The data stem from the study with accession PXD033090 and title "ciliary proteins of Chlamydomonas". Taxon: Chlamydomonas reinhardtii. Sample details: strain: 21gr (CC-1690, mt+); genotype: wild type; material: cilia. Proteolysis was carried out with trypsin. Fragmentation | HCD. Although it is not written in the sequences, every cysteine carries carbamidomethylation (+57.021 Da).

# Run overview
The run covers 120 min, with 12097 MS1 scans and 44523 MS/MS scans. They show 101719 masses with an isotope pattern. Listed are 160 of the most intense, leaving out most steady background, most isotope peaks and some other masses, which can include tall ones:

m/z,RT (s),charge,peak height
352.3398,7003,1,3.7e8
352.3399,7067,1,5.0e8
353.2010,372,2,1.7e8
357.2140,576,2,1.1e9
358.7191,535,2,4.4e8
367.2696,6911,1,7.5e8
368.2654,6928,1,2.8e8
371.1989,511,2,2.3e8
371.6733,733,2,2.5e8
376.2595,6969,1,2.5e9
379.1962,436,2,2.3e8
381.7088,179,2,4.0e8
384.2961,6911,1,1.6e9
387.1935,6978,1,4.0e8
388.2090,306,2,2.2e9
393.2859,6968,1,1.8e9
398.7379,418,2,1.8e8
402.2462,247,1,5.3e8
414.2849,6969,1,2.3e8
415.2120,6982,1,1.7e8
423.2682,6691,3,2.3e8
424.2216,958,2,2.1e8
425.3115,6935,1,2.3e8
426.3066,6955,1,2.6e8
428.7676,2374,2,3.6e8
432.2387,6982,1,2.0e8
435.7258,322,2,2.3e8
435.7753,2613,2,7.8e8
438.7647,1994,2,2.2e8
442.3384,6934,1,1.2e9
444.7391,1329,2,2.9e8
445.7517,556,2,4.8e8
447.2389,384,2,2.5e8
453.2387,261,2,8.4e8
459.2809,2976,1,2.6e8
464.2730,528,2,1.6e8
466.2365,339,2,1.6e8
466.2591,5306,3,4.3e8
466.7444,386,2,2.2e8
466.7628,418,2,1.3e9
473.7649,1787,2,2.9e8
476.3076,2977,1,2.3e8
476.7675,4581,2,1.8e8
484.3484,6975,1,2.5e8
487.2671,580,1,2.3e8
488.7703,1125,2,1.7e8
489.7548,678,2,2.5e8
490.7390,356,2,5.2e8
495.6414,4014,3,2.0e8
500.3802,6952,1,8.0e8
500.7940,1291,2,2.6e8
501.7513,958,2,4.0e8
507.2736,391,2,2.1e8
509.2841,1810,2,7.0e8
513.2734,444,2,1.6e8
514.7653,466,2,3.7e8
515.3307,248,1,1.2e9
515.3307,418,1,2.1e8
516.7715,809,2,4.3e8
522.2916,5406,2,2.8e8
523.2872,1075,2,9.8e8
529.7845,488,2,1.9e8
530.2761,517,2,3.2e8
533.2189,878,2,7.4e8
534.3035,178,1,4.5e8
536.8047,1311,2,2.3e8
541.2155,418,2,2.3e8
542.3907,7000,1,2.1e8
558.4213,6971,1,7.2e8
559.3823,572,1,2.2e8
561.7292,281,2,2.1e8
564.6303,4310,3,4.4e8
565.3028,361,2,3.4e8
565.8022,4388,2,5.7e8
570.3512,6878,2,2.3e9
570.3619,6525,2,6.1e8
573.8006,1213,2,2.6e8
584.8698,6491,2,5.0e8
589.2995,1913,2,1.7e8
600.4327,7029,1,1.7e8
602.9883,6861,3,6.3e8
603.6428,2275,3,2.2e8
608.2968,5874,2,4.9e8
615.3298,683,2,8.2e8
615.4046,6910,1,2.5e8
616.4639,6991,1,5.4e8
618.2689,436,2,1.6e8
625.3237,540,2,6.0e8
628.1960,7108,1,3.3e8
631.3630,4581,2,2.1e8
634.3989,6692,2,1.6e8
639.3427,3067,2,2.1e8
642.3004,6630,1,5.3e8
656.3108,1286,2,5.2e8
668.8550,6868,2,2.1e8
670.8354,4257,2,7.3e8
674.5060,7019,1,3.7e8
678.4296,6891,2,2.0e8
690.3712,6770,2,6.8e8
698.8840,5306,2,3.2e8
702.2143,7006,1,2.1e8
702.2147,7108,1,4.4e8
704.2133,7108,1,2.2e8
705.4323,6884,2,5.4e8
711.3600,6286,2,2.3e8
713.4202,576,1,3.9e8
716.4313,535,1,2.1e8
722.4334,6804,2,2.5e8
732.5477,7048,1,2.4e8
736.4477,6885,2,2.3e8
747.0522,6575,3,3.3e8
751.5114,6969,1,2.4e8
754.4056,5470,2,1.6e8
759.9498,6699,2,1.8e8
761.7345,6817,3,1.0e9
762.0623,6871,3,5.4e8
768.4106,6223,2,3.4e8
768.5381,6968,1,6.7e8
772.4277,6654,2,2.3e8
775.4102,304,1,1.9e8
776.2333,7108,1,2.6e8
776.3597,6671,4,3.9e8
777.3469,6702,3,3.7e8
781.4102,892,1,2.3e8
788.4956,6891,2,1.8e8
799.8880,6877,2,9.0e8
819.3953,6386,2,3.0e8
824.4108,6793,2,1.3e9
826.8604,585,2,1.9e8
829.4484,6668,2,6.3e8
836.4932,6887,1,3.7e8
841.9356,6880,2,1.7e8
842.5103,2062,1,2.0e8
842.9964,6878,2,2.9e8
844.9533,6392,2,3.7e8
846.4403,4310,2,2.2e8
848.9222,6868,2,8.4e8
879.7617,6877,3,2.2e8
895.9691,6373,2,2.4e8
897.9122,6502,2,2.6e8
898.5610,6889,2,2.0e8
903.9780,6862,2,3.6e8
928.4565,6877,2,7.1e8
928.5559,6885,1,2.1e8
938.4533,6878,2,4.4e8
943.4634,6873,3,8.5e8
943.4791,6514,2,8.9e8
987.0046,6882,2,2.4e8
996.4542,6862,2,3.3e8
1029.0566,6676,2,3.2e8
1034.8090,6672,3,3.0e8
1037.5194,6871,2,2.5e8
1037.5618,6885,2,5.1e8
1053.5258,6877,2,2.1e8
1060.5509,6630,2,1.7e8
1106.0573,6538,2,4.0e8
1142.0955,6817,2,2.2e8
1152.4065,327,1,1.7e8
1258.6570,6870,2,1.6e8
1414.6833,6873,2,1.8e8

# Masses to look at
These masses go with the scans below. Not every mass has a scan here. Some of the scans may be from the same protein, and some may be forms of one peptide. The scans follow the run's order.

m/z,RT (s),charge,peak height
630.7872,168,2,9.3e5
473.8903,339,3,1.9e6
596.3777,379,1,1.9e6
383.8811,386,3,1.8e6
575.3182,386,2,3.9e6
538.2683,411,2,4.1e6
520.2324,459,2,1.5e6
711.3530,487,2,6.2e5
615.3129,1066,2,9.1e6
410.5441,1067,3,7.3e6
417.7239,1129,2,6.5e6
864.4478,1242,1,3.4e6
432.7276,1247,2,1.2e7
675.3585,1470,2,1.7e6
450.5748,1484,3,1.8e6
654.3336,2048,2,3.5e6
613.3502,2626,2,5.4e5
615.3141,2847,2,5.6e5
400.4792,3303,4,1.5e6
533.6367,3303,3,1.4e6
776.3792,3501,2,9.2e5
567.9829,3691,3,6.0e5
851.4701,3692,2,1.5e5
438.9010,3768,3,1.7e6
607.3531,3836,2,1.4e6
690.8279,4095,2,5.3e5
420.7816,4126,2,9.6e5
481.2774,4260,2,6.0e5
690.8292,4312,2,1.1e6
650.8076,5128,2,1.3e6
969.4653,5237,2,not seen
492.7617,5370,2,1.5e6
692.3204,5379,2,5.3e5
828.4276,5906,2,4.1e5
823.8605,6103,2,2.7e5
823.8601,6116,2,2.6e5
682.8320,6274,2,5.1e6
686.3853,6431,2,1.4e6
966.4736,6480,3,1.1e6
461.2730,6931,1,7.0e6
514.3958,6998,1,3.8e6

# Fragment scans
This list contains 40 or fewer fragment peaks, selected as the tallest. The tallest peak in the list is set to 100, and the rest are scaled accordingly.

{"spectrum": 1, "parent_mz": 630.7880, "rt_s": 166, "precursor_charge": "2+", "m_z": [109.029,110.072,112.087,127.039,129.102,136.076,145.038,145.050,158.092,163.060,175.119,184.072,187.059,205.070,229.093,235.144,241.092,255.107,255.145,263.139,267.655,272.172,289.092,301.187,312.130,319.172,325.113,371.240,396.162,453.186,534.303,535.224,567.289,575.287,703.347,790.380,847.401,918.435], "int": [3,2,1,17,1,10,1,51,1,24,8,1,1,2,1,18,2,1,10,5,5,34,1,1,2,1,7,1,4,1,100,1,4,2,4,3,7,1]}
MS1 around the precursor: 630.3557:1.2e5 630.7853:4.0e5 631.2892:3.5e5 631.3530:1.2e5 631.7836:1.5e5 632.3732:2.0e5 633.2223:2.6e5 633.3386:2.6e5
Peak assignments:
175.119 y(1) +R
319.172 y(3) +SG
575.287 y(7)
703.347 y(9) +AG
790.380 y(10) +S
847.401 y(11) +G
918.435 y(12) +A
229.093 b(4)
158.092 y(1)-NH3
396.162 b(7)-H2O
453.186 b(8)-H2O
112.087 R-NH3 immonium
Candidate: GGGGGGAGSAGGGAASGR
Assignment confidence: probable, 90%
Other possibilities: -
From: Uncharacterized protein (CHLRE_03g204241v5, A0A2K3DZP0)

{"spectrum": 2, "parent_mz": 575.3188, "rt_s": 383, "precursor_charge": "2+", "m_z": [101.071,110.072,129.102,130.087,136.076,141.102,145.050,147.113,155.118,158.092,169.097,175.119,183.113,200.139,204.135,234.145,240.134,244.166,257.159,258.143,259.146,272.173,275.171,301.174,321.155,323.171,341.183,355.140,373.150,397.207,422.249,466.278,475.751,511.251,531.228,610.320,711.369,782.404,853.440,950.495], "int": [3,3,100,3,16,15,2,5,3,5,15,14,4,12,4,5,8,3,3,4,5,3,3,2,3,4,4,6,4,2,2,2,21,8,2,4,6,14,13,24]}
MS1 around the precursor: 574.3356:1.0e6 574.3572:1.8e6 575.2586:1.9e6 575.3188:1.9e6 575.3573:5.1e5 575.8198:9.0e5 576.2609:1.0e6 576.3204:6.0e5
Peak assignments:
147.113 y(1) +K
234.145 y(2) +S
397.207 y(3) +Y
511.251 y(4) +N
610.320 y(5) +V
711.369 y(6) +T
782.404 y(7) +A
853.440 y(8) +A
950.495 y(9) +P
475.751 y(9)²⁺
200.139 b(2) +AK
129.102 y(1)-H2O
130.087 y(1)-NH3
183.113 b(2)-NH3
240.134 int(PAA)
341.183 int(PAAT)
136.076 Y immonium
Candidate: AKPAATVNYSK
Assignment confidence: secure, 99%
Other possibilities: -
From: Intraflagellar transport protein 46 (IFT46, A2T2X4)

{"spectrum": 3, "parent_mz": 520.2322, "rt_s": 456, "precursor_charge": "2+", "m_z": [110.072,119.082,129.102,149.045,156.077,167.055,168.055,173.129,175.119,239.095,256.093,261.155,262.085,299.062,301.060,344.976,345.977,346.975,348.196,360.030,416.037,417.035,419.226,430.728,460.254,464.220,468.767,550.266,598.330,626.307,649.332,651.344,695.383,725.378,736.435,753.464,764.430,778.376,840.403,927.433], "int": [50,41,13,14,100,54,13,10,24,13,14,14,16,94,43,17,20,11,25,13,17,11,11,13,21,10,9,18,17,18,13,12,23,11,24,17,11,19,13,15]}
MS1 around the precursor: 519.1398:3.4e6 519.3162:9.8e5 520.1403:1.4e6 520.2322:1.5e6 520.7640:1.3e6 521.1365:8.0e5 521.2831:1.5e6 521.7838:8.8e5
Peak assignments:
261.155 y(3) +GGK
419.226 y(5) +SA
550.266 y(6) +M
649.332 y(7) +V
778.376 y(8) +E
262.085 b(2) +TC
129.102 y(1)-H2O
Candidate: TCEVMSAGGK
Assignment confidence: probable, 90%
Other possibilities: -
From: Uncharacterized protein (CHLRE_02g107850v5, A8I3T3)
Likely co-fragmented peptide: LSDVCYKR (2+, m/z 520.76): y(1) 175.119, y(4) 626.307, y(5) 725.378, y(6) 840.403, y(7) 927.433

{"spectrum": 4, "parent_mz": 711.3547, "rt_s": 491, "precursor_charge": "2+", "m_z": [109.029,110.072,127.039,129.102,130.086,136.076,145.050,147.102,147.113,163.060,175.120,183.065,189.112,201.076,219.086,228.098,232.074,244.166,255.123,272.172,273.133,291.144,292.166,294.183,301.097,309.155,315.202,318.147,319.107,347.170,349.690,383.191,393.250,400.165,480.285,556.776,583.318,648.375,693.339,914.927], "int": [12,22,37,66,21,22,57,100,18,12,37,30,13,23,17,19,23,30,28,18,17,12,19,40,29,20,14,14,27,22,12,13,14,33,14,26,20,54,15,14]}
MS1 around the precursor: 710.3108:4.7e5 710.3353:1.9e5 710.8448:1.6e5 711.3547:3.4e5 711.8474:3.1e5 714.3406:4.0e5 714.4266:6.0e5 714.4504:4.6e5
Peak assignments:
147.113 y(1) +K
244.166 y(2) +P
315.202 y(3) +A
583.318 y(6) +PGN
319.107 b(3) +ASC
129.102 y(1)-H2O
130.086 y(1)-NH3
301.097 b(3)-H2O
110.072 H immonium
Candidate: ASCHIAQAPGNAPK
Assignment confidence: uncertain, 60%
Other possibilities: -
From: Protein tyrosine phosphatase (CHLRE_09g389949v5, A0A2K3DE23), if the peptide is right

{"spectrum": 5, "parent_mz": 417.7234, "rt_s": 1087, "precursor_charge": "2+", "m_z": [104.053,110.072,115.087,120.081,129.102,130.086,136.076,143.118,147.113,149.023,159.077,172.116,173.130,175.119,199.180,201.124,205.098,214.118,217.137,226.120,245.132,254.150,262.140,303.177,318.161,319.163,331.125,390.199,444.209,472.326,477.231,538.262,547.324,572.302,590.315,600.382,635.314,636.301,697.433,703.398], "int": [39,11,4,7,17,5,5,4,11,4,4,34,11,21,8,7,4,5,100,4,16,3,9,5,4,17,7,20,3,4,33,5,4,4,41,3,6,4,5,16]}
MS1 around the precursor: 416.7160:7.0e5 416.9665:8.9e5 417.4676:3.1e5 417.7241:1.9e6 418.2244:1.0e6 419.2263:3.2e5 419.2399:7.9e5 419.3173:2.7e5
Peak assignments:
147.113 y(1) +K
262.140 y(2) +D
319.163 y(3) +G
390.199 y(4) +A
477.231 y(5) +S
590.315 y(6) +L
703.398 y(7) +L
245.132 b(2) +ML
129.102 y(1)-H2O
130.086 y(1)-NH3
572.302 y(6)-H2O
217.137 a(2)
159.077 int(SA)
173.130 int(LS-CO)
201.124 int(LS)
331.125 int(SAGD)
104.053 M immonium
Candidate: MLLSAGDK
Assignment confidence: secure, 99%
Other possibilities: -
From: Uncharacterized protein (CHLRE_05g233050v5, A8JG73)

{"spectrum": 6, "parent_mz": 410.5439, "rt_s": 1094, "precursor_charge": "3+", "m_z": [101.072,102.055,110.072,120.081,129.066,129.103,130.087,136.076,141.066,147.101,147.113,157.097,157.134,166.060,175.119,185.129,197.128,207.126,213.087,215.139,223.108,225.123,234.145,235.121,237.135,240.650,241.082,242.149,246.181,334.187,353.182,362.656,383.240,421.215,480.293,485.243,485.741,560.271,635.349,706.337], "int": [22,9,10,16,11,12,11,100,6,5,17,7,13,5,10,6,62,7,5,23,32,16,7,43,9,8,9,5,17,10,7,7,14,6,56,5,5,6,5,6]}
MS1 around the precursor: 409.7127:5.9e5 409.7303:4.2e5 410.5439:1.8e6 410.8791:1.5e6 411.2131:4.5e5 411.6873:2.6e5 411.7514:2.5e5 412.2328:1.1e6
Peak assignments:
147.113 y(1) +K
246.181 y(2) +V
383.240 y(3) +H
480.293 y(4) +P
240.650 y(4)²⁺
129.103 y(1)-H2O
130.087 y(1)-NH3
421.215 y(7)-H2O²⁺
485.243 y(8)-H2O²⁺
225.123 b(2)-H2O
353.182 b(3)-H2O
102.055 a(1)
215.139 a(2)
207.126 int(PH-CO)
235.121 int(PH)
237.135 int(HV)
242.149 int(LQ)
334.187 int(PHV)
101.072 Q immonium
110.072 H immonium
136.076 Y immonium
485.741 y(8)-H2O²⁺ 13C
Candidate: ELQESYPHVK
Assignment confidence: probable, 90%
Other possibilities: -
From: Uncharacterized protein (CHLRE_05g233050v5, A8JG73)

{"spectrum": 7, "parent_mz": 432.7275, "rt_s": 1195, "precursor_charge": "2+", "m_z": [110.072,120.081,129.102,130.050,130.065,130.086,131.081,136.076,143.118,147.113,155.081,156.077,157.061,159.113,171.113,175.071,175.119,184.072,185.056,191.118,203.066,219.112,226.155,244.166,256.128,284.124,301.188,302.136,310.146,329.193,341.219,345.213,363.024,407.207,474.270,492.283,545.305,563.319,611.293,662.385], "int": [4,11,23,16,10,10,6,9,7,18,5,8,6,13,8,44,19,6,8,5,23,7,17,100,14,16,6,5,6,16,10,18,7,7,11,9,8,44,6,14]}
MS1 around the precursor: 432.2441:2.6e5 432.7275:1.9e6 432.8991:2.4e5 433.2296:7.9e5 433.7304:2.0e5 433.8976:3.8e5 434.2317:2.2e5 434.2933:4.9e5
Peak assignments:
147.113 y(1) +K
244.166 y(2) +P
345.213 y(3) +T
492.283 y(4) +F
563.319 y(5) +A
662.385 y(6) +V
203.066 b(2) +DS
302.136 b(3) +V
129.102 y(1)-H2O
130.086 y(1)-NH3
226.155 y(2)-H2O
474.270 y(4)-H2O
545.305 y(5)-H2O
185.056 b(2)-H2O
284.124 b(3)-H2O
175.071 a(2)
143.118 int(VA-CO)
171.113 int(VA)
191.118 int(AF-CO)
219.112 int(AF)
120.081 F immonium
Candidate: DSVAFTPK
Assignment confidence: secure, 99%
Other possibilities: -
From: PLD phosphodiesterase domain-containing protein (CHLRE_03g145127v5, A0A2K3DV97)

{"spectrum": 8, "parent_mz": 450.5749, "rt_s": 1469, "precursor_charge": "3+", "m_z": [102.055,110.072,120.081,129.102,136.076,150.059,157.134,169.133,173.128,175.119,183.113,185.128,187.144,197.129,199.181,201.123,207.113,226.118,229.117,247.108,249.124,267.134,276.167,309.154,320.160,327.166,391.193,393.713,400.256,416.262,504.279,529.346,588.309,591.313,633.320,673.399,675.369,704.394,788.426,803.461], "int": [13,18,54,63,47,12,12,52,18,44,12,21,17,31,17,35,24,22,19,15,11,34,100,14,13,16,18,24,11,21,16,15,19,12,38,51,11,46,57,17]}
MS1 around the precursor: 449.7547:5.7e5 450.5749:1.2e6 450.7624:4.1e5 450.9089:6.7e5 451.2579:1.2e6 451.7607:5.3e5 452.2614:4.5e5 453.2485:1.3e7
Peak assignments:
175.119 y(1) +R
276.167 y(2) +T
391.193 y(3) +D
504.279 y(4) +L
633.320 y(5) +E
309.154 int(PQT-H2O)
327.166 int(PQT)
102.055 E immonium
136.076 Y immonium
Candidate: YKPQTVELDTR
Assignment confidence: secure, 99%
Other possibilities: -
From: Intraflagellar transport protein 46 (IFT46, A2T2X4)

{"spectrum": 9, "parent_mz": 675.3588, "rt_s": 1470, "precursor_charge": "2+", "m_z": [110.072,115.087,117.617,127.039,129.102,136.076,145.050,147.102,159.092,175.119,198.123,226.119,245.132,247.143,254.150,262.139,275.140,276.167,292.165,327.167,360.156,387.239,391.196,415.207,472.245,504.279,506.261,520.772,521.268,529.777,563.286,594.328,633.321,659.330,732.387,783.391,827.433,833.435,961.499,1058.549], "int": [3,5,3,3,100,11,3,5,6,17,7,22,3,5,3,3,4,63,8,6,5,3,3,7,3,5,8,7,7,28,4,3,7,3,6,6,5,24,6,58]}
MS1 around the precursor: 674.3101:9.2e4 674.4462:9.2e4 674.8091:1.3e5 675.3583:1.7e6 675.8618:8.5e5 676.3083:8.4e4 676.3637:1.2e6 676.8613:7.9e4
Same neutral mass as scan 8, in a different charge state and at about the same time. Recurring here: that scan's y(1), y(2), y(3), y(4) and y(5).
Peak assignments:
175.119 y(1) +R
276.167 y(2) +T
391.196 y(3) +D
504.279 y(4) +L
633.321 y(5) +E
732.387 y(6) +V
833.435 y(7) +T
961.499 y(8) +Q
1058.549 y(9) +P
529.777 y(9)²⁺
292.165 b(2) +YK
472.245 y(8)-H2O²⁺
520.772 y(9)-H2O²⁺
521.268 y(9)-NH3²⁺
275.140 b(2)-NH3
415.207 b(7)-NH3²⁺
198.123 int(PQ-CO)
226.119 int(PQ)
327.167 int(PQT)
136.076 Y immonium
Candidate: YKPQTVELDTR
Assignment confidence: secure, 99%
Other possibilities: -
From: Intraflagellar transport protein 46 (IFT46, A2T2X4)

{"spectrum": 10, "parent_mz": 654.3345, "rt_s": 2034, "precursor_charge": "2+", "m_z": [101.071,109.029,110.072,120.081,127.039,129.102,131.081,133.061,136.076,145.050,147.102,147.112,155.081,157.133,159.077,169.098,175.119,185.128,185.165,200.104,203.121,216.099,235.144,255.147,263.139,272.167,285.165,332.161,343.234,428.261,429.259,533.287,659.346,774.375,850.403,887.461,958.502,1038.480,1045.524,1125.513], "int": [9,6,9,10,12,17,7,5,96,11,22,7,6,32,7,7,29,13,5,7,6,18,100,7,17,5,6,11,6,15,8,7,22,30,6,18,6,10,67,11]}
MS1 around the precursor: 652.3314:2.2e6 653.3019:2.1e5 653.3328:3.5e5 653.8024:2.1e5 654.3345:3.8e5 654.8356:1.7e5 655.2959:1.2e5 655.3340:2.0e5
Peak assignments:
175.119 y(1) +R
659.346 y(5)
774.375 y(6) +D
887.461 y(7) +I
958.502 y(8) +A
1045.524 y(9) +S
263.139 b(2) +YV
332.161 b(3)-H2O
235.144 a(2)
131.081 int(SA-CO)
157.133 int(AI-CO)
159.077 int(SA)
185.128 int(AI)
101.071 Q immonium
136.076 Y immonium
Candidate: YVSAIDQQVER
Assignment confidence: secure, 99%
Other possibilities: -
From: Intraflagellar transport particle protein IFT20 (IFT20, Q8LLV9)

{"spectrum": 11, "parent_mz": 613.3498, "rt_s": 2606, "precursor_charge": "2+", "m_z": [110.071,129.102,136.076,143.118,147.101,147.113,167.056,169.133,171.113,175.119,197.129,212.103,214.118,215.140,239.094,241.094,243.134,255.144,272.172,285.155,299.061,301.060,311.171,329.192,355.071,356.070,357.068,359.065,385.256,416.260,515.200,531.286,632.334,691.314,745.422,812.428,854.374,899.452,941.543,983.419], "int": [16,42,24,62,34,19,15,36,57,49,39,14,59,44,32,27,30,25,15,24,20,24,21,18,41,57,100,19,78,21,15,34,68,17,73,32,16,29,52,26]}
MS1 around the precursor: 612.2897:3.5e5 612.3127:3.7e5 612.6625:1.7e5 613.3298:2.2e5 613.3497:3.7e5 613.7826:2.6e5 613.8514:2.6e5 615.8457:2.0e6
Peak assignments:
175.119 y(1) +R
329.192 y(3) +PG
531.286 y(5) +TT
632.334 y(6) +T
745.422 y(7) +I
941.543 y(9) +PV
171.113 b(2) +AV
285.155 b(3) +N
143.118 a(2)
311.171 int(VNP)
Candidate: AVNPVITTTPGR
Assignment confidence: secure, 98%
Other possibilities: -
From: Pherophorin domain-containing protein (CHLRE_17g717850v5, A0A2K3CQ34)

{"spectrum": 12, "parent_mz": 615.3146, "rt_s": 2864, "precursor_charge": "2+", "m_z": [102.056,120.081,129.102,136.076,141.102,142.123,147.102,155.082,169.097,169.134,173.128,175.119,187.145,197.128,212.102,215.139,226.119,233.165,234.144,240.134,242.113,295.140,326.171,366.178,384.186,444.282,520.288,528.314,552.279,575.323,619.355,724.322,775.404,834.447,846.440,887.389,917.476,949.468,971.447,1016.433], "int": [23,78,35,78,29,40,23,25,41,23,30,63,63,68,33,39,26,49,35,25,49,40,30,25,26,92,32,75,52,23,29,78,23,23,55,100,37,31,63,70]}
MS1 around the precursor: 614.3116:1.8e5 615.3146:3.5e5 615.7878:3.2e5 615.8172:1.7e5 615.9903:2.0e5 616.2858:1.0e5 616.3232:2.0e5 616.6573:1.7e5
Peak assignments:
234.144 y(2) +SK
444.282 y(4) +PL
575.323 y(5) +M
775.404 y(7) +AE
846.440 y(8) +A
917.476 y(9) +A
242.113 b(3) +SGP
384.186 b(5) +AA
129.102 y(1)-H2O
295.140 b(4)-H2O
366.178 b(5)-H2O
226.119 int(GPA)
240.134 int(PAA)
102.056 E immonium
Candidate: SGPAAAAEMPLSK
Assignment confidence: secure, 99%
Other possibilities: -
From: Uncharacterized protein (CHLRE_03g204241v5, A0A2K3DZP0)
Likely co-fragmented peptide: LTEYGDEFTR (2+, m/z 615.79): y(1) 175.119, b(2) 215.139, y(4) 552.279, y(6) 724.322, y(7) 887.389, y(8) 1016.433

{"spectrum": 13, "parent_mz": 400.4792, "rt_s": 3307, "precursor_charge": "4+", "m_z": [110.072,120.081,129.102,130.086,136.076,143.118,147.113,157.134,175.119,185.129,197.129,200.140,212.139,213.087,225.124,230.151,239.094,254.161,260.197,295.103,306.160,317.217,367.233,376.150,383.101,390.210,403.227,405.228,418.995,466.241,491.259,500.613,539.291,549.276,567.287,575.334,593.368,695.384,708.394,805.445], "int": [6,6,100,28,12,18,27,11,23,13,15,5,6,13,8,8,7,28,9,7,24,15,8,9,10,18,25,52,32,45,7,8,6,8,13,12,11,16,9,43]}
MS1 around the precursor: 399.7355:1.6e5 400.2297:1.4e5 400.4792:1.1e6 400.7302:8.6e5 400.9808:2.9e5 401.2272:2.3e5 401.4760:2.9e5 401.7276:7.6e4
Peak assignments:
147.113 y(1) +K
260.197 y(2) +L
317.217 y(3) +G
593.368 y(5) +YL
708.394 y(6) +D
805.445 y(7) +P
403.227 y(7)²⁺
500.613 y(13)³⁺
197.129 b(2) +VP
129.102 y(1)-H2O
130.086 y(1)-NH3
376.150 int(PDY)
466.241 int(PRPD)
567.287 int(PRPDT)
695.384 int(PRPDTK)
136.076 Y immonium
Candidate: VPRPDTKPDYLGLK
Assignment confidence: secure, 99%
Other possibilities: -
From: Intraflagellar transport protein 46 (IFT46, A2T2X4)

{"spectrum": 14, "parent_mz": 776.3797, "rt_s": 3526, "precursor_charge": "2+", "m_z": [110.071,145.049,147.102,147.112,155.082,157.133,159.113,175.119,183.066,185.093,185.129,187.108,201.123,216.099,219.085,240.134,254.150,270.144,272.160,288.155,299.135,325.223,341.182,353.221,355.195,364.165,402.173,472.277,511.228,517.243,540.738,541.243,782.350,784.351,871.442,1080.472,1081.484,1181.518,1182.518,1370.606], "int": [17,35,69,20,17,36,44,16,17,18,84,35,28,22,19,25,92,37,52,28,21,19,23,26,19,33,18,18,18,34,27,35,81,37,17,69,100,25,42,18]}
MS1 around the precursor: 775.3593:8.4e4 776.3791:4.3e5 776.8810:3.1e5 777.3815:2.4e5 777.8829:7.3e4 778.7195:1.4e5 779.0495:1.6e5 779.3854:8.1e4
Peak assignments:
147.112 y(1) +K
364.165 y(3) +CG
511.228 y(4) +F
782.350 y(7) +PSS
1080.472 y(10) +PSN
540.738 y(10)²⁺
1181.518 y(11) +T
185.129 b(2) +LA
272.160 b(3) +S
472.277 b(5) +VT
187.108 y(2)-NH3
254.150 b(3)-H2O
353.221 b(4)-H2O
157.133 a(2)
185.093 int(PS)
201.123 int(VT)
270.144 int(SVT-H2O)
288.155 int(SVT)
299.135 int(PSN)
541.243 y(10)²⁺ 13C
Candidate: LASVTPSNPSSFCGK
Assignment confidence: secure, 99%
Other possibilities: -
From: Pherophorin domain-containing protein (CHLRE_17g717850v5, A0A2K3CQ34)

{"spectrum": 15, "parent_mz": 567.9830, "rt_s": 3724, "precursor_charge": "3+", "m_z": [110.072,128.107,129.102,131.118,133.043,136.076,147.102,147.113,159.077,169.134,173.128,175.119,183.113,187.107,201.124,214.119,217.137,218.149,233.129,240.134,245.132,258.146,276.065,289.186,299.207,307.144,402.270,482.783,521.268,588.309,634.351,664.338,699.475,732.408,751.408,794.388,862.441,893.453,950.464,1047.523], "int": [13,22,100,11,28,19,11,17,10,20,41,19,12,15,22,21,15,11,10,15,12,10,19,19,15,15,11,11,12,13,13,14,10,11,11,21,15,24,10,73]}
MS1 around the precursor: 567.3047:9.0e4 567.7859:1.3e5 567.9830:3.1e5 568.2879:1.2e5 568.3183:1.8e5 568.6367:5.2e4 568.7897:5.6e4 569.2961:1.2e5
Peak assignments:
175.119 y(1) +R
664.338 y(5)
950.464 y(9)
1047.523 y(10) +P
588.309 y(11)²⁺ +K
751.408 y(15)²⁺
201.124 b(2) +VT
258.146 b(3) +G
183.113 b(2)-H2O
240.134 b(3)-H2O
173.128 a(2)
214.119 int(GVG)
299.207 int(GLK)
Candidate: VTGVGLKPAGSATTTWR
Assignment confidence: probable, 90%
Other possibilities: -
From: Pherophorin domain-containing protein (CHLRE_17g717850v5, A0A2K3CQ34)

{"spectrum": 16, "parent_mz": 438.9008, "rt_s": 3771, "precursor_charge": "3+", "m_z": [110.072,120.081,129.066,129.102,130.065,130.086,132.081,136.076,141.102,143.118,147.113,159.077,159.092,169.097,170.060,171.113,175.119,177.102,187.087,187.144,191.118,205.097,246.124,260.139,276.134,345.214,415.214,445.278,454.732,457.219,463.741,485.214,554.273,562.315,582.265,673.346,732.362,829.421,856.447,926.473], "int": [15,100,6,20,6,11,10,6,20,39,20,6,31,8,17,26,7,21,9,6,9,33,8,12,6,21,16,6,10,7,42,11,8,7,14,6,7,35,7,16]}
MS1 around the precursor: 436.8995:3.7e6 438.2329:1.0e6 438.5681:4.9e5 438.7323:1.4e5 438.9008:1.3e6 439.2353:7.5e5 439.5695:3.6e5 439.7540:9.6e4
Peak assignments:
147.113 y(1) +K
345.214 y(3) +PT
732.362 y(6) +SYH
829.421 y(7) +P
415.214 y(7)²⁺
926.473 y(8) +P
463.741 y(8)²⁺
171.113 b(2) +LG
129.102 y(1)-H2O
130.086 y(1)-NH3
454.732 y(8)-H2O²⁺
143.118 a(2)
141.102 int(AP-CO)
169.097 int(AP)
177.102 int(GF-CO)
205.097 int(GF)
276.134 int(GFA)
485.214 int(PSYH)
582.265 int(PPSYH)
110.072 H immonium
120.081 F immonium
136.076 Y immonium
Candidate: LGFAPPSYHPTK
Assignment confidence: secure, 99%
Other possibilities: -
From: Intraflagellar transport protein 57 (IFT57, Q2XQY7)

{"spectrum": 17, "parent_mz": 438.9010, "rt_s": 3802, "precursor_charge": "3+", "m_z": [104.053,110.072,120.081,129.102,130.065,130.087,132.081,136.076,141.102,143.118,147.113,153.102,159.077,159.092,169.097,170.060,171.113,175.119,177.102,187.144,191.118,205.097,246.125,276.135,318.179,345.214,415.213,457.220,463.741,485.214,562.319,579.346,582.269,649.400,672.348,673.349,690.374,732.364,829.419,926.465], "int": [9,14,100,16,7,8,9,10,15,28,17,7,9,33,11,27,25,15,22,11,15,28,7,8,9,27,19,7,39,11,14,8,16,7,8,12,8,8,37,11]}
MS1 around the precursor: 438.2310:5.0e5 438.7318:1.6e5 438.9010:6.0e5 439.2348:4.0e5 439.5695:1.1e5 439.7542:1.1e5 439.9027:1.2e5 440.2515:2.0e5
The same precursor as scan 16. Shared peaks include that scan's b(2), y(1), y(3), y(6), y(7), y(7)²⁺, y(8) and y(8)²⁺.
Peak assignments:
147.113 y(1) +K
345.214 y(3) +PT
732.364 y(6) +SYH
829.419 y(7) +P
415.213 y(7)²⁺
926.465 y(8) +P
463.741 y(8)²⁺
171.113 b(2) +LG
318.179 b(3) +F
129.102 y(1)-H2O
130.087 y(1)-NH3
153.102 b(2)-H2O
143.118 a(2)
141.102 int(AP-CO)
169.097 int(AP)
177.102 int(GF-CO)
205.097 int(GF)
276.135 int(GFA)
485.214 int(PSYH)
582.269 int(PPSYH)
110.072 H immonium
120.081 F immonium
136.076 Y immonium
Candidate: LGFAPPSYHPTK
Assignment confidence: secure, 99%
Other possibilities: -
From: Intraflagellar transport protein 57 (IFT57, Q2XQY7)

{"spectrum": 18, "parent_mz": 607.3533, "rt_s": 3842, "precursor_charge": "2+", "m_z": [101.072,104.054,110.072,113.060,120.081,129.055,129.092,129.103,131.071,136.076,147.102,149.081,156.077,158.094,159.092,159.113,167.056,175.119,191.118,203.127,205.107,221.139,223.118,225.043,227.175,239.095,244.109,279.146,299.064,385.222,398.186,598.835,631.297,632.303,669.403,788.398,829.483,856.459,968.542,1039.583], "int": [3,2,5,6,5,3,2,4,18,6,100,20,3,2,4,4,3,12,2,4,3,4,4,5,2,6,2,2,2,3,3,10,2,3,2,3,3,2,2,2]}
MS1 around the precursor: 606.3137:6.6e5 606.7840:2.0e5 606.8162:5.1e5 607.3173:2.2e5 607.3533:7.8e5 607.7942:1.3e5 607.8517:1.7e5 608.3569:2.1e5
Peak assignments:
175.119 y(1) +R
829.483 y(7)
385.222 b(3) +RLD
968.542 b(8)
1039.583 b(9) +A
158.094 y(1)-NH3
598.835 prec-NH3²⁺
Candidate: RLDEEVLLAR
Assignment confidence: probable, 90%
Other possibilities: -
From: Uncharacterized protein (CHLRE_03g204241v5, A0A2K3DZP0)

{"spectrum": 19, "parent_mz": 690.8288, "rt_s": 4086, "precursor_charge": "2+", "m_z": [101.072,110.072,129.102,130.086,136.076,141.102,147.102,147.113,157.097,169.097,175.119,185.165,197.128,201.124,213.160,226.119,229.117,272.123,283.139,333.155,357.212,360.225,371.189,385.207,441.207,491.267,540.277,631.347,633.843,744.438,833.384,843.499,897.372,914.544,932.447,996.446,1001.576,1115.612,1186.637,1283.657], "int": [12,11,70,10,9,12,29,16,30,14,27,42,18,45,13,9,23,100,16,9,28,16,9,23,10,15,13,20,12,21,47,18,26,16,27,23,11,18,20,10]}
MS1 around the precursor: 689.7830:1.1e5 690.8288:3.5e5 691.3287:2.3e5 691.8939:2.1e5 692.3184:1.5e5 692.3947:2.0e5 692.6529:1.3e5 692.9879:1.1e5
Peak assignments:
147.113 y(1) +K
360.225 y(4) +GGV
491.267 y(5) +M
897.372 y(9)
996.446 y(10) +V
157.097 b(2) +GV
272.123 b(3) +D
385.207 b(4) +I
130.086 y(1)-NH3
833.384 y(9)-CH4SO
932.447 y(10)-CH4SO
129.102 a(2)
357.212 a(4)
Candidate: GVDIVGM[Oxidation]SDMGGVK
Assignment confidence: probable, 95%
Other possibilities: -
From: Uncharacterized protein (CHLRE_05g233050v5, A8JG73)

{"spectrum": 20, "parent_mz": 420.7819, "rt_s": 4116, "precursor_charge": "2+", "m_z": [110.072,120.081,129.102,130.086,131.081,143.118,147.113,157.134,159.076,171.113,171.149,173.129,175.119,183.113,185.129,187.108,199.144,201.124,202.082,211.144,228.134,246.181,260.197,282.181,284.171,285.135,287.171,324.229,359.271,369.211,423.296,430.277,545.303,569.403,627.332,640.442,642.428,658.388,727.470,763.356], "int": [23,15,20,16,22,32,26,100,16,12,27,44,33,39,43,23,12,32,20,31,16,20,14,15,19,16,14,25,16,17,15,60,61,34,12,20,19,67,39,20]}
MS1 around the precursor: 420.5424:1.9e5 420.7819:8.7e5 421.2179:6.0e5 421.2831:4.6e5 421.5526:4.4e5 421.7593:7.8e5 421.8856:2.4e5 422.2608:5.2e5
Peak assignments:
147.113 y(1) +K
246.181 y(2) +V
569.403 y(5) +PLI
640.442 y(6) +A
727.470 y(7) +S
201.124 b(2) +LS
369.211 b(4) +AP
129.102 y(1)-H2O
130.086 y(1)-NH3
183.113 b(2)-H2O
173.129 a(2)
282.181 int(APL)
324.229 int(PLI)
423.296 int(PLIV)
Candidate: LSAPLIVK
Assignment confidence: secure, 99%
Other possibilities: -
From: Ysc84 actin-binding domain-containing protein (CHLRE_12g541600v5, A8IYW5)

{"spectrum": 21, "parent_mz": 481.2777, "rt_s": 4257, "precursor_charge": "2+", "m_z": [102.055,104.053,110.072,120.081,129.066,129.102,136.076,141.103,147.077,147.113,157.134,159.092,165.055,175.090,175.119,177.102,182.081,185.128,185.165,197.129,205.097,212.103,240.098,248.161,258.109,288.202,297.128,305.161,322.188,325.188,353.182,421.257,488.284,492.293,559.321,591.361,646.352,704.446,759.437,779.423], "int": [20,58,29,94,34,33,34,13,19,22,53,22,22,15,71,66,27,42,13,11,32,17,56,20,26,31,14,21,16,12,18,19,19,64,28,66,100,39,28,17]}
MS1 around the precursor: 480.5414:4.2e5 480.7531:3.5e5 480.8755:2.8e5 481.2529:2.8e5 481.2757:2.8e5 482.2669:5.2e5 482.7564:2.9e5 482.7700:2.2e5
Peak assignments:
175.119 y(1) +R
322.188 y(2) +F
421.257 y(3) +V
492.293 y(4) +A
591.361 y(5) +V
704.446 y(6) +I
258.109 b(2) +EQ
305.161 y(2)-NH3
240.098 b(2)-H2O
353.182 b(3)-H2O
102.055 a(1)
120.081 F immonium
Candidate: EQIVAVFR
Assignment confidence: secure, 99%
Other possibilities: -
From: Uncharacterized protein (CHLRE_03g204241v5, A0A2K3DZP0)

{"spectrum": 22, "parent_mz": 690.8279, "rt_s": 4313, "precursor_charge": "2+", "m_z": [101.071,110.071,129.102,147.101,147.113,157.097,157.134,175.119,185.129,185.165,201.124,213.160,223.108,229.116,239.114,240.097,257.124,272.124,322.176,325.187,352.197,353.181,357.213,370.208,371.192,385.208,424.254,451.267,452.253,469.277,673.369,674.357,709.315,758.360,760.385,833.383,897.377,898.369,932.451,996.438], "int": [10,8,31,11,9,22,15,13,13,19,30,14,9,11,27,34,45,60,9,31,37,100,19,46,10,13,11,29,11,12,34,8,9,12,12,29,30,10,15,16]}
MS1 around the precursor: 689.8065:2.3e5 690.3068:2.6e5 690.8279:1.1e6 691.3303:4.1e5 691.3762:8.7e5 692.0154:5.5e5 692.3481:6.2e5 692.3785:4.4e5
Same precursor as scan 19, but 4 min later. A modification may sit on another residue here, which would move the fragments between the two sites. Recurring here: that scan's b(2), b(3), b(4), y(1), y(9) and y(10).
Peak assignments:
147.113 y(1) +K
709.315 y(7)
897.377 y(9) +GM
996.438 y(10) +V
157.097 b(2) +GV
272.124 b(3) +D
385.208 b(4) +I
833.383 y(9)-CH4SO
932.451 y(10)-CH4SO
129.102 a(2)
357.213 a(4)
Candidate: GVDIVGMSDM[Oxidation]GGVK
Assignment confidence: probable, 85%
Other possibilities: GVDIVGM[Oxidation]SDMGGVK (outside chance, 5%)
Positional isomers that this scan does not fully resolve.
From: Uncharacterized protein (CHLRE_05g233050v5, A8JG73)

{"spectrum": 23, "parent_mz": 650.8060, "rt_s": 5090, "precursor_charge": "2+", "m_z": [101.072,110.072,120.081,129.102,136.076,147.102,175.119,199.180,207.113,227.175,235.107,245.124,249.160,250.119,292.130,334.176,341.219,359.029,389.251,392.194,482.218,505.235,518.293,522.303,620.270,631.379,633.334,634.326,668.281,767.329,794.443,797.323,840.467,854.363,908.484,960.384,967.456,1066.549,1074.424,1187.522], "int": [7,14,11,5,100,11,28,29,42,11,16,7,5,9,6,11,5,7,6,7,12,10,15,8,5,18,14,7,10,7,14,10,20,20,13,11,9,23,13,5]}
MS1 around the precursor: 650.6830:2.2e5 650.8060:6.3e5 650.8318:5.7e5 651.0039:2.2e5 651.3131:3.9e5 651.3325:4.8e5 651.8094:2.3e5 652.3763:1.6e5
Peak assignments:
175.119 y(1) +R
482.218 y(3) +FC
668.281 y(5) +AD
797.323 y(6) +E
960.384 y(7) +Y
1074.424 y(8) +N
1187.522 y(9) +L
227.175 b(2) +LL
341.219 b(3) +N
199.180 a(2)
120.081 F immonium
136.076 Y immonium
Candidate: LLNYEADFCR
Assignment confidence: secure, 99%
Other possibilities: -
From: Intraflagellar transport protein 57 (IFT57, Q2XQY7)

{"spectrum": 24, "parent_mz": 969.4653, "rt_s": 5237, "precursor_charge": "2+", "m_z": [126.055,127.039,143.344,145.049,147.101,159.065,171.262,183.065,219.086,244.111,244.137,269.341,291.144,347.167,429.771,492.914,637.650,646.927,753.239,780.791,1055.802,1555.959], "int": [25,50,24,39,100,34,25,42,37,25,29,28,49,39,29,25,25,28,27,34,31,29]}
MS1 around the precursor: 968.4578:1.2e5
Peak assignments: none made
Candidate: unknown

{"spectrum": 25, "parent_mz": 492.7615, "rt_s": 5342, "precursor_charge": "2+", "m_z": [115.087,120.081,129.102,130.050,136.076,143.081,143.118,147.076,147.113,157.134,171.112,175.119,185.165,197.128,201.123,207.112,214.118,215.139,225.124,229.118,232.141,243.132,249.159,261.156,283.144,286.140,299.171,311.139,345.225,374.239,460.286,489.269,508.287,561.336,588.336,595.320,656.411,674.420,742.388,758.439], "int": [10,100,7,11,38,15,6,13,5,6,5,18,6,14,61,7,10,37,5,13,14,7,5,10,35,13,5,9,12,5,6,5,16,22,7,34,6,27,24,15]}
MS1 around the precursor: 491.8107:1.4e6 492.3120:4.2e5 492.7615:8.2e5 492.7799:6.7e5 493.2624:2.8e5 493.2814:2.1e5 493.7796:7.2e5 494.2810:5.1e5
Peak assignments:
175.119 y(1) +R
232.141 y(2) +G
345.225 y(3) +I
508.287 y(4) +Y
595.320 y(5) +S
742.388 y(6) +F
243.132 b(2) +EL
225.124 b(2)-H2O
215.139 a(2)
143.118 int(IG-CO)
171.112 int(IG)
120.081 F immonium
136.076 Y immonium
Candidate: ELFSYIGR
Assignment confidence: secure, 99%
Other possibilities: -
From: Intraflagellar transport protein 46 (IFT46, A2T2X4)

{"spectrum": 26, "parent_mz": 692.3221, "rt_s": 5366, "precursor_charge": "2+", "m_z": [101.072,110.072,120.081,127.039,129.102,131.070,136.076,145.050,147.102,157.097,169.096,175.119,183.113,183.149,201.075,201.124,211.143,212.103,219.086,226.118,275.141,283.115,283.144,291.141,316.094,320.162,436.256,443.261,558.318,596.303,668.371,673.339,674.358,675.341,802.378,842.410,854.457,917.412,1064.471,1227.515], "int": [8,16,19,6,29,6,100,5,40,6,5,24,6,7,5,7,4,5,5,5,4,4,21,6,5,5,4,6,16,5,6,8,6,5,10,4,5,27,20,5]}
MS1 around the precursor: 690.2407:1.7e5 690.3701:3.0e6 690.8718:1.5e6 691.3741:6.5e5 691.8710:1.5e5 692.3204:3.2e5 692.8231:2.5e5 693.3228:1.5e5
Peak assignments:
175.119 y(1) +R
558.318 y(4) +FHV
673.339 y(5) +D
802.378 y(6) +E
917.412 y(7) +D
1064.471 y(8) +F
157.097 b(2) +GV
320.162 b(3) +Y
129.102 a(2)
110.072 H immonium
120.081 F immonium
136.076 Y immonium
Candidate: GVYFDEDFHVR
Assignment confidence: secure, 99%
Other possibilities: -
From: Intraflagellar transport particle protein IFT20 (IFT20, Q8LLV9)

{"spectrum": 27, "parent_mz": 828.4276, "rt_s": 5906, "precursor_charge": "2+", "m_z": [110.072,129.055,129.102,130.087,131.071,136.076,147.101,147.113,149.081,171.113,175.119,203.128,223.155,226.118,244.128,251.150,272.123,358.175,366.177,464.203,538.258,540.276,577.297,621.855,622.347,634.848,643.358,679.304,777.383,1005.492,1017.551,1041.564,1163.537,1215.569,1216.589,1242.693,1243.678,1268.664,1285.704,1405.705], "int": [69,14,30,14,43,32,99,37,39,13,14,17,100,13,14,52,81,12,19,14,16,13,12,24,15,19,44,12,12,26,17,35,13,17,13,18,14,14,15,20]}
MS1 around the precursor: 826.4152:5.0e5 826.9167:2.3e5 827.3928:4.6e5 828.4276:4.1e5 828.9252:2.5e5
Peak assignments:
147.113 y(1) +K
577.297 y(5)
1005.492 y(10)
1405.705 y(14)
251.150 b(2) +HI
366.177 b(3) +D
538.258 b(5) +AT
540.276 b(11)²⁺
129.102 y(1)-H2O
130.087 y(1)-NH3
777.383 b(8)-H2O
223.155 a(2)
110.072 H immonium
Candidate: HIDATLGSGNIMEAVK
Assignment confidence: probable, 90%
Other possibilities: -
From: Uncharacterized protein (CHLRE_02g107850v5, A8I3T3)

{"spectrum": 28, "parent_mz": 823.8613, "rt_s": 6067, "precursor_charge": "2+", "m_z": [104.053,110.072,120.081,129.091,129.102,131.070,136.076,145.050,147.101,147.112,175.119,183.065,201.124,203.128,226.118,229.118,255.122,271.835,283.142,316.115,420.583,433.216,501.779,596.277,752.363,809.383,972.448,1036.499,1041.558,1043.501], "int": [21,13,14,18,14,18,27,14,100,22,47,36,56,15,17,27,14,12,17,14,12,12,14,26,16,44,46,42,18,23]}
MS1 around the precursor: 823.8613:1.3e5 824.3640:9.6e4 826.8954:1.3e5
Peak assignments:
175.119 y(1) +R
433.216 y(4) +GSN
596.277 y(5) +Y
752.363 y(7) +GV
809.383 y(8) +G
972.448 y(9) +Y
1043.501 y(10) +A
229.118 b(2) +DL
201.124 a(2)
316.115 int(DEA)
104.053 M immonium
136.076 Y immonium
Candidate: DLMDEAYGGVYGSNR
Assignment confidence: secure, 99%
Other possibilities: -
From: Ysc84 actin-binding domain-containing protein (CHLRE_12g541600v5, A8IYW5)

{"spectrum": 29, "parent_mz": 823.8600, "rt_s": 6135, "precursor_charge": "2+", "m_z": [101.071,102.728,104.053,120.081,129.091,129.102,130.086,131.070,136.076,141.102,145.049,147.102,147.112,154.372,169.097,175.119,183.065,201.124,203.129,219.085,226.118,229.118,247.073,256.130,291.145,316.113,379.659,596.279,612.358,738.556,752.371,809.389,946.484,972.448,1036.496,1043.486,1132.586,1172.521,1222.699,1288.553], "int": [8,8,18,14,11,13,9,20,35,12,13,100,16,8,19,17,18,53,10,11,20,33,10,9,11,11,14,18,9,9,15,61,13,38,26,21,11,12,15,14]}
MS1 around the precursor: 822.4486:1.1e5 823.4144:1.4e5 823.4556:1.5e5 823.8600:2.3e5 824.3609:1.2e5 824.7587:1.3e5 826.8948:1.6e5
The same precursor as scan 28. Recurring here: scan 28's b(2), y(1), y(5), y(7), y(8), y(9) and y(10).
Peak assignments:
175.119 y(1) +R
596.279 y(5)
752.371 y(7) +GV
809.389 y(8) +G
972.448 y(9) +Y
1043.486 y(10) +A
1172.521 y(11) +E
229.118 b(2) +DL
201.124 a(2)
247.073 int(MD)
316.113 int(DEA)
104.053 M immonium
136.076 Y immonium
Candidate: DLMDEAYGGVYGSNR
Assignment confidence: secure, 99%
Other possibilities: -
From: Ysc84 actin-binding domain-containing protein (CHLRE_12g541600v5, A8IYW5)

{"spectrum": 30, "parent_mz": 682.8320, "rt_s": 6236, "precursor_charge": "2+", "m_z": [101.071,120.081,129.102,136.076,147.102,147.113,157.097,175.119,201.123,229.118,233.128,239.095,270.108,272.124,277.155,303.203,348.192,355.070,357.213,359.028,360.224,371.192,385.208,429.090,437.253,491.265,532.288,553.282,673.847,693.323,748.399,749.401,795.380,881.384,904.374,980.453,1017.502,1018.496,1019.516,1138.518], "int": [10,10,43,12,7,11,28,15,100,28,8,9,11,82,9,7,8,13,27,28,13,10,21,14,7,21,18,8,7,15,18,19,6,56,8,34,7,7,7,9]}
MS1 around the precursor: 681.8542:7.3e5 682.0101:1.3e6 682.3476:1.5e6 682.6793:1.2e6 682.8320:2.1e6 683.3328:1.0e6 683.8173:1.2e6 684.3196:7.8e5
Compared with scan 22, this peptide measures about 15.99 Da lighter. Shared peaks include that scan's b(2), b(3), b(4) and y(1). Shifted by that mass: that scan's y(7) to 693.323, y(9) to 881.384, y(10) to 980.453.
Peak assignments:
147.113 y(1) +K
303.203 y(3) +GV
360.224 y(4) +G
491.265 y(5) +M
693.323 y(7) +SD
881.384 y(9) +GM
980.453 y(10) +V
157.097 b(2) +GV
272.124 b(3) +D
385.208 b(4) +I
129.102 a(2)
357.213 a(4)
201.123 int(DI-CO)
229.118 int(DI)
Candidate: GVDIVGMSDMGGVK
Assignment confidence: secure, 99%
Other possibilities: -
From: Uncharacterized protein (CHLRE_05g233050v5, A8JG73)

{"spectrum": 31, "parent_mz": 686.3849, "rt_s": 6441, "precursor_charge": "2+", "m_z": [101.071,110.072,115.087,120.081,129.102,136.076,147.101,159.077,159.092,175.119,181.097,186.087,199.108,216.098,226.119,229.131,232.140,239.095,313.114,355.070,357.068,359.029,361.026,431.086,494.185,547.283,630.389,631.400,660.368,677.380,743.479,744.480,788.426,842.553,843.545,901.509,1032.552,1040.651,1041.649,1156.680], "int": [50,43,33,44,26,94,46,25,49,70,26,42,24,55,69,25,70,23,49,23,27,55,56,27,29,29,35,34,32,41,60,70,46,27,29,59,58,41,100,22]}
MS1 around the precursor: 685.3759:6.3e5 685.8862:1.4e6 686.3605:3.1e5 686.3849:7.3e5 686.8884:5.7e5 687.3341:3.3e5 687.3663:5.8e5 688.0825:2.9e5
Peak assignments:
175.119 y(1) +R
630.389 y(5)
743.479 y(6) +L
842.553 y(7) +V
1040.651 y(9) +PT
216.098 b(2) +QS
313.114 b(3)-H2O
101.071 a(1)
677.380 prec-NH3²⁺
744.480 y(6) 13C
1041.649 y(9) 13C
Candidate: QSDPTVLTLQLR at M+1
Assignment confidence: probable, 90%
Other possibilities: -
From: Intraflagellar transport protein 46 (IFT46, A2T2X4)

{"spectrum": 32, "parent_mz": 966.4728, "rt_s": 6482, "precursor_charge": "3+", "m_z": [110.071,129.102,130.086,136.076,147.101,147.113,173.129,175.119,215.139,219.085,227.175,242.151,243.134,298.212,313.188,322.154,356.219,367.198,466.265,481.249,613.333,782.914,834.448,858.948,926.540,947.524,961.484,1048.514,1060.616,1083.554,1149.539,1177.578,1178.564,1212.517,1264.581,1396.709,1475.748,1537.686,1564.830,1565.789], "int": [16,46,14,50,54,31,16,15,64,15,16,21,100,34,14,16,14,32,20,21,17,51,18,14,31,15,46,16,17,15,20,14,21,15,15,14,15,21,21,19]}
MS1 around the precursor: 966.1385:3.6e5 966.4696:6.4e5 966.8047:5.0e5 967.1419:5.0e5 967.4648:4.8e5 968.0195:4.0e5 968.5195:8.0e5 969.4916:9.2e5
Peak assignments: none made
Candidate: no reliable match

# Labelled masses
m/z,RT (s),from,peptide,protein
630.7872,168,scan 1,GGGGGGAGSAGGGAASGR,Uncharacterized protein (A0A2K3DZP0)
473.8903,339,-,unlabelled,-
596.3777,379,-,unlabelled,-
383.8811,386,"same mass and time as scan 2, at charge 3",AKPAATVNYSK,IFT46
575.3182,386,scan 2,AKPAATVNYSK,IFT46
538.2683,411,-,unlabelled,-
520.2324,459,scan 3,TCEVMSAGGK,Uncharacterized protein (A8I3T3)
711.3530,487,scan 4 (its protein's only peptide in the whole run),ASCHIAQAPGNAPK (uncertain),"Protein tyrosine phosphatase (A0A2K3DE23), if the peptide is right (rests on one peptide)"
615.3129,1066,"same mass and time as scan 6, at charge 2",ELQESYPHVK,Uncharacterized protein (A8JG73)
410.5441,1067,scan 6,ELQESYPHVK,Uncharacterized protein (A8JG73)
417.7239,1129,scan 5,MLLSAGDK,Uncharacterized protein (A8JG73)
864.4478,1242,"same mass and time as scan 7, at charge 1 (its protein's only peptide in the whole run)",DSVAFTPK,PLD phosphodiesterase domain-containing protein (A0A2K3DV97) (rests on one peptide)
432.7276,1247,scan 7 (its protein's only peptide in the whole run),DSVAFTPK,PLD phosphodiesterase domain-containing protein (A0A2K3DV97) (rests on one peptide)
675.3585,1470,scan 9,YKPQTVELDTR,IFT46
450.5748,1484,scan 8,YKPQTVELDTR,IFT46
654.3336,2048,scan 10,YVSAIDQQVER,IFT20
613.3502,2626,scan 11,AVNPVITTTPGR,Pherophorin domain-containing protein (A0A2K3CQ34)
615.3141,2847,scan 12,SGPAAAAEMPLSK,Uncharacterized protein (A0A2K3DZP0)
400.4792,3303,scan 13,VPRPDTKPDYLGLK,IFT46
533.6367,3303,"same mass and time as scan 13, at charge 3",VPRPDTKPDYLGLK,IFT46
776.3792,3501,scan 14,LASVTPSNPSSFCGK,Pherophorin domain-containing protein (A0A2K3CQ34)
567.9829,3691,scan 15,VTGVGLKPAGSATTTWR,Pherophorin domain-containing protein (A0A2K3CQ34)
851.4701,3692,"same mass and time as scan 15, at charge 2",VTGVGLKPAGSATTTWR,Pherophorin domain-containing protein (A0A2K3CQ34)
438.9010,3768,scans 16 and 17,LGFAPPSYHPTK,IFT57
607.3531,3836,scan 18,RLDEEVLLAR,Uncharacterized protein (A0A2K3DZP0)
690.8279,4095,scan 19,GVDIVGM[Oxidation]SDMGGVK,Uncharacterized protein (A8JG73)
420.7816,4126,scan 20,LSAPLIVK,Ysc84 actin-binding domain-containing protein (A8IYW5)
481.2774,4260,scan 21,EQIVAVFR,Uncharacterized protein (A0A2K3DZP0)
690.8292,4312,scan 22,GVDIVGMSDM[Oxidation]GGVK (site uncertain),Uncharacterized protein (A8JG73)
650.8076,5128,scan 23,LLNYEADFCR,IFT57
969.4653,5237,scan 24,unlabelled,-
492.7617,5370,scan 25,ELFSYIGR,IFT46
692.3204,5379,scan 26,GVYFDEDFHVR,IFT20
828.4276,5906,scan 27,HIDATLGSGNIMEAVK,Uncharacterized protein (A8I3T3)
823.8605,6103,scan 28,DLMDEAYGGVYGSNR,Ysc84 actin-binding domain-containing protein (A8IYW5)
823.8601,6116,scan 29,DLMDEAYGGVYGSNR,Ysc84 actin-binding domain-containing protein (A8IYW5)
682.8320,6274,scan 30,GVDIVGMSDMGGVK,Uncharacterized protein (A8JG73)
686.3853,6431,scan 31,QSDPTVLTLQLR at M+1,IFT46
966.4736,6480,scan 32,unlabelled,-
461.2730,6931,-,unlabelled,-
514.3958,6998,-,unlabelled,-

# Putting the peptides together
- Scans 1, 12, 18 and 21: 4 peptides of Uncharacterized protein (CHLRE_03g204241v5, A0A2K3DZP0). These scans cover residues 189-198, 229-241, 326-343 and 475-482 of its 854 residues.
- Scans 2, 8, 9, 13, 25 and 31: 5 peptides of Intraflagellar transport protein 46 (IFT46, A2T2X4). These scans cover residues 118-136, 157-170, 179-190 and 231-241 of its 344 residues.
- Scans 3 and 27: 2 peptides of Uncharacterized protein (CHLRE_02g107850v5, A8I3T3). These scans cover residues 31-46 and 83-92 of its 224 residues.
- Scans 5, 6, 19, 22 and 30: 3 peptides of Uncharacterized protein (CHLRE_05g233050v5, A8JG73). These scans cover residues 15-28, 72-79 and 90-99 of its 180 residues.
- Scans 10 and 26: 2 peptides of Intraflagellar transport particle protein IFT20 (IFT20, Q8LLV9). These scans cover residues 7-17 and 51-61 of its 135 residues.
- Scans 11, 14 and 15: 3 peptides of Pherophorin domain-containing protein (CHLRE_17g717850v5, A0A2K3CQ34). These scans cover residues 460-471, 482-496 and 515-531 of its 603 residues.
- Scans 16, 17 and 23: 2 peptides of Intraflagellar transport protein 57 (IFT57, Q2XQY7). These scans cover residues 85-94 and 160-171 of its 469 residues.
- Scans 20, 28 and 29: 2 peptides of Ysc84 actin-binding domain-containing protein (CHLRE_12g541600v5, A8IYW5). These scans cover residues 75-82 and 185-199 of its 255 residues.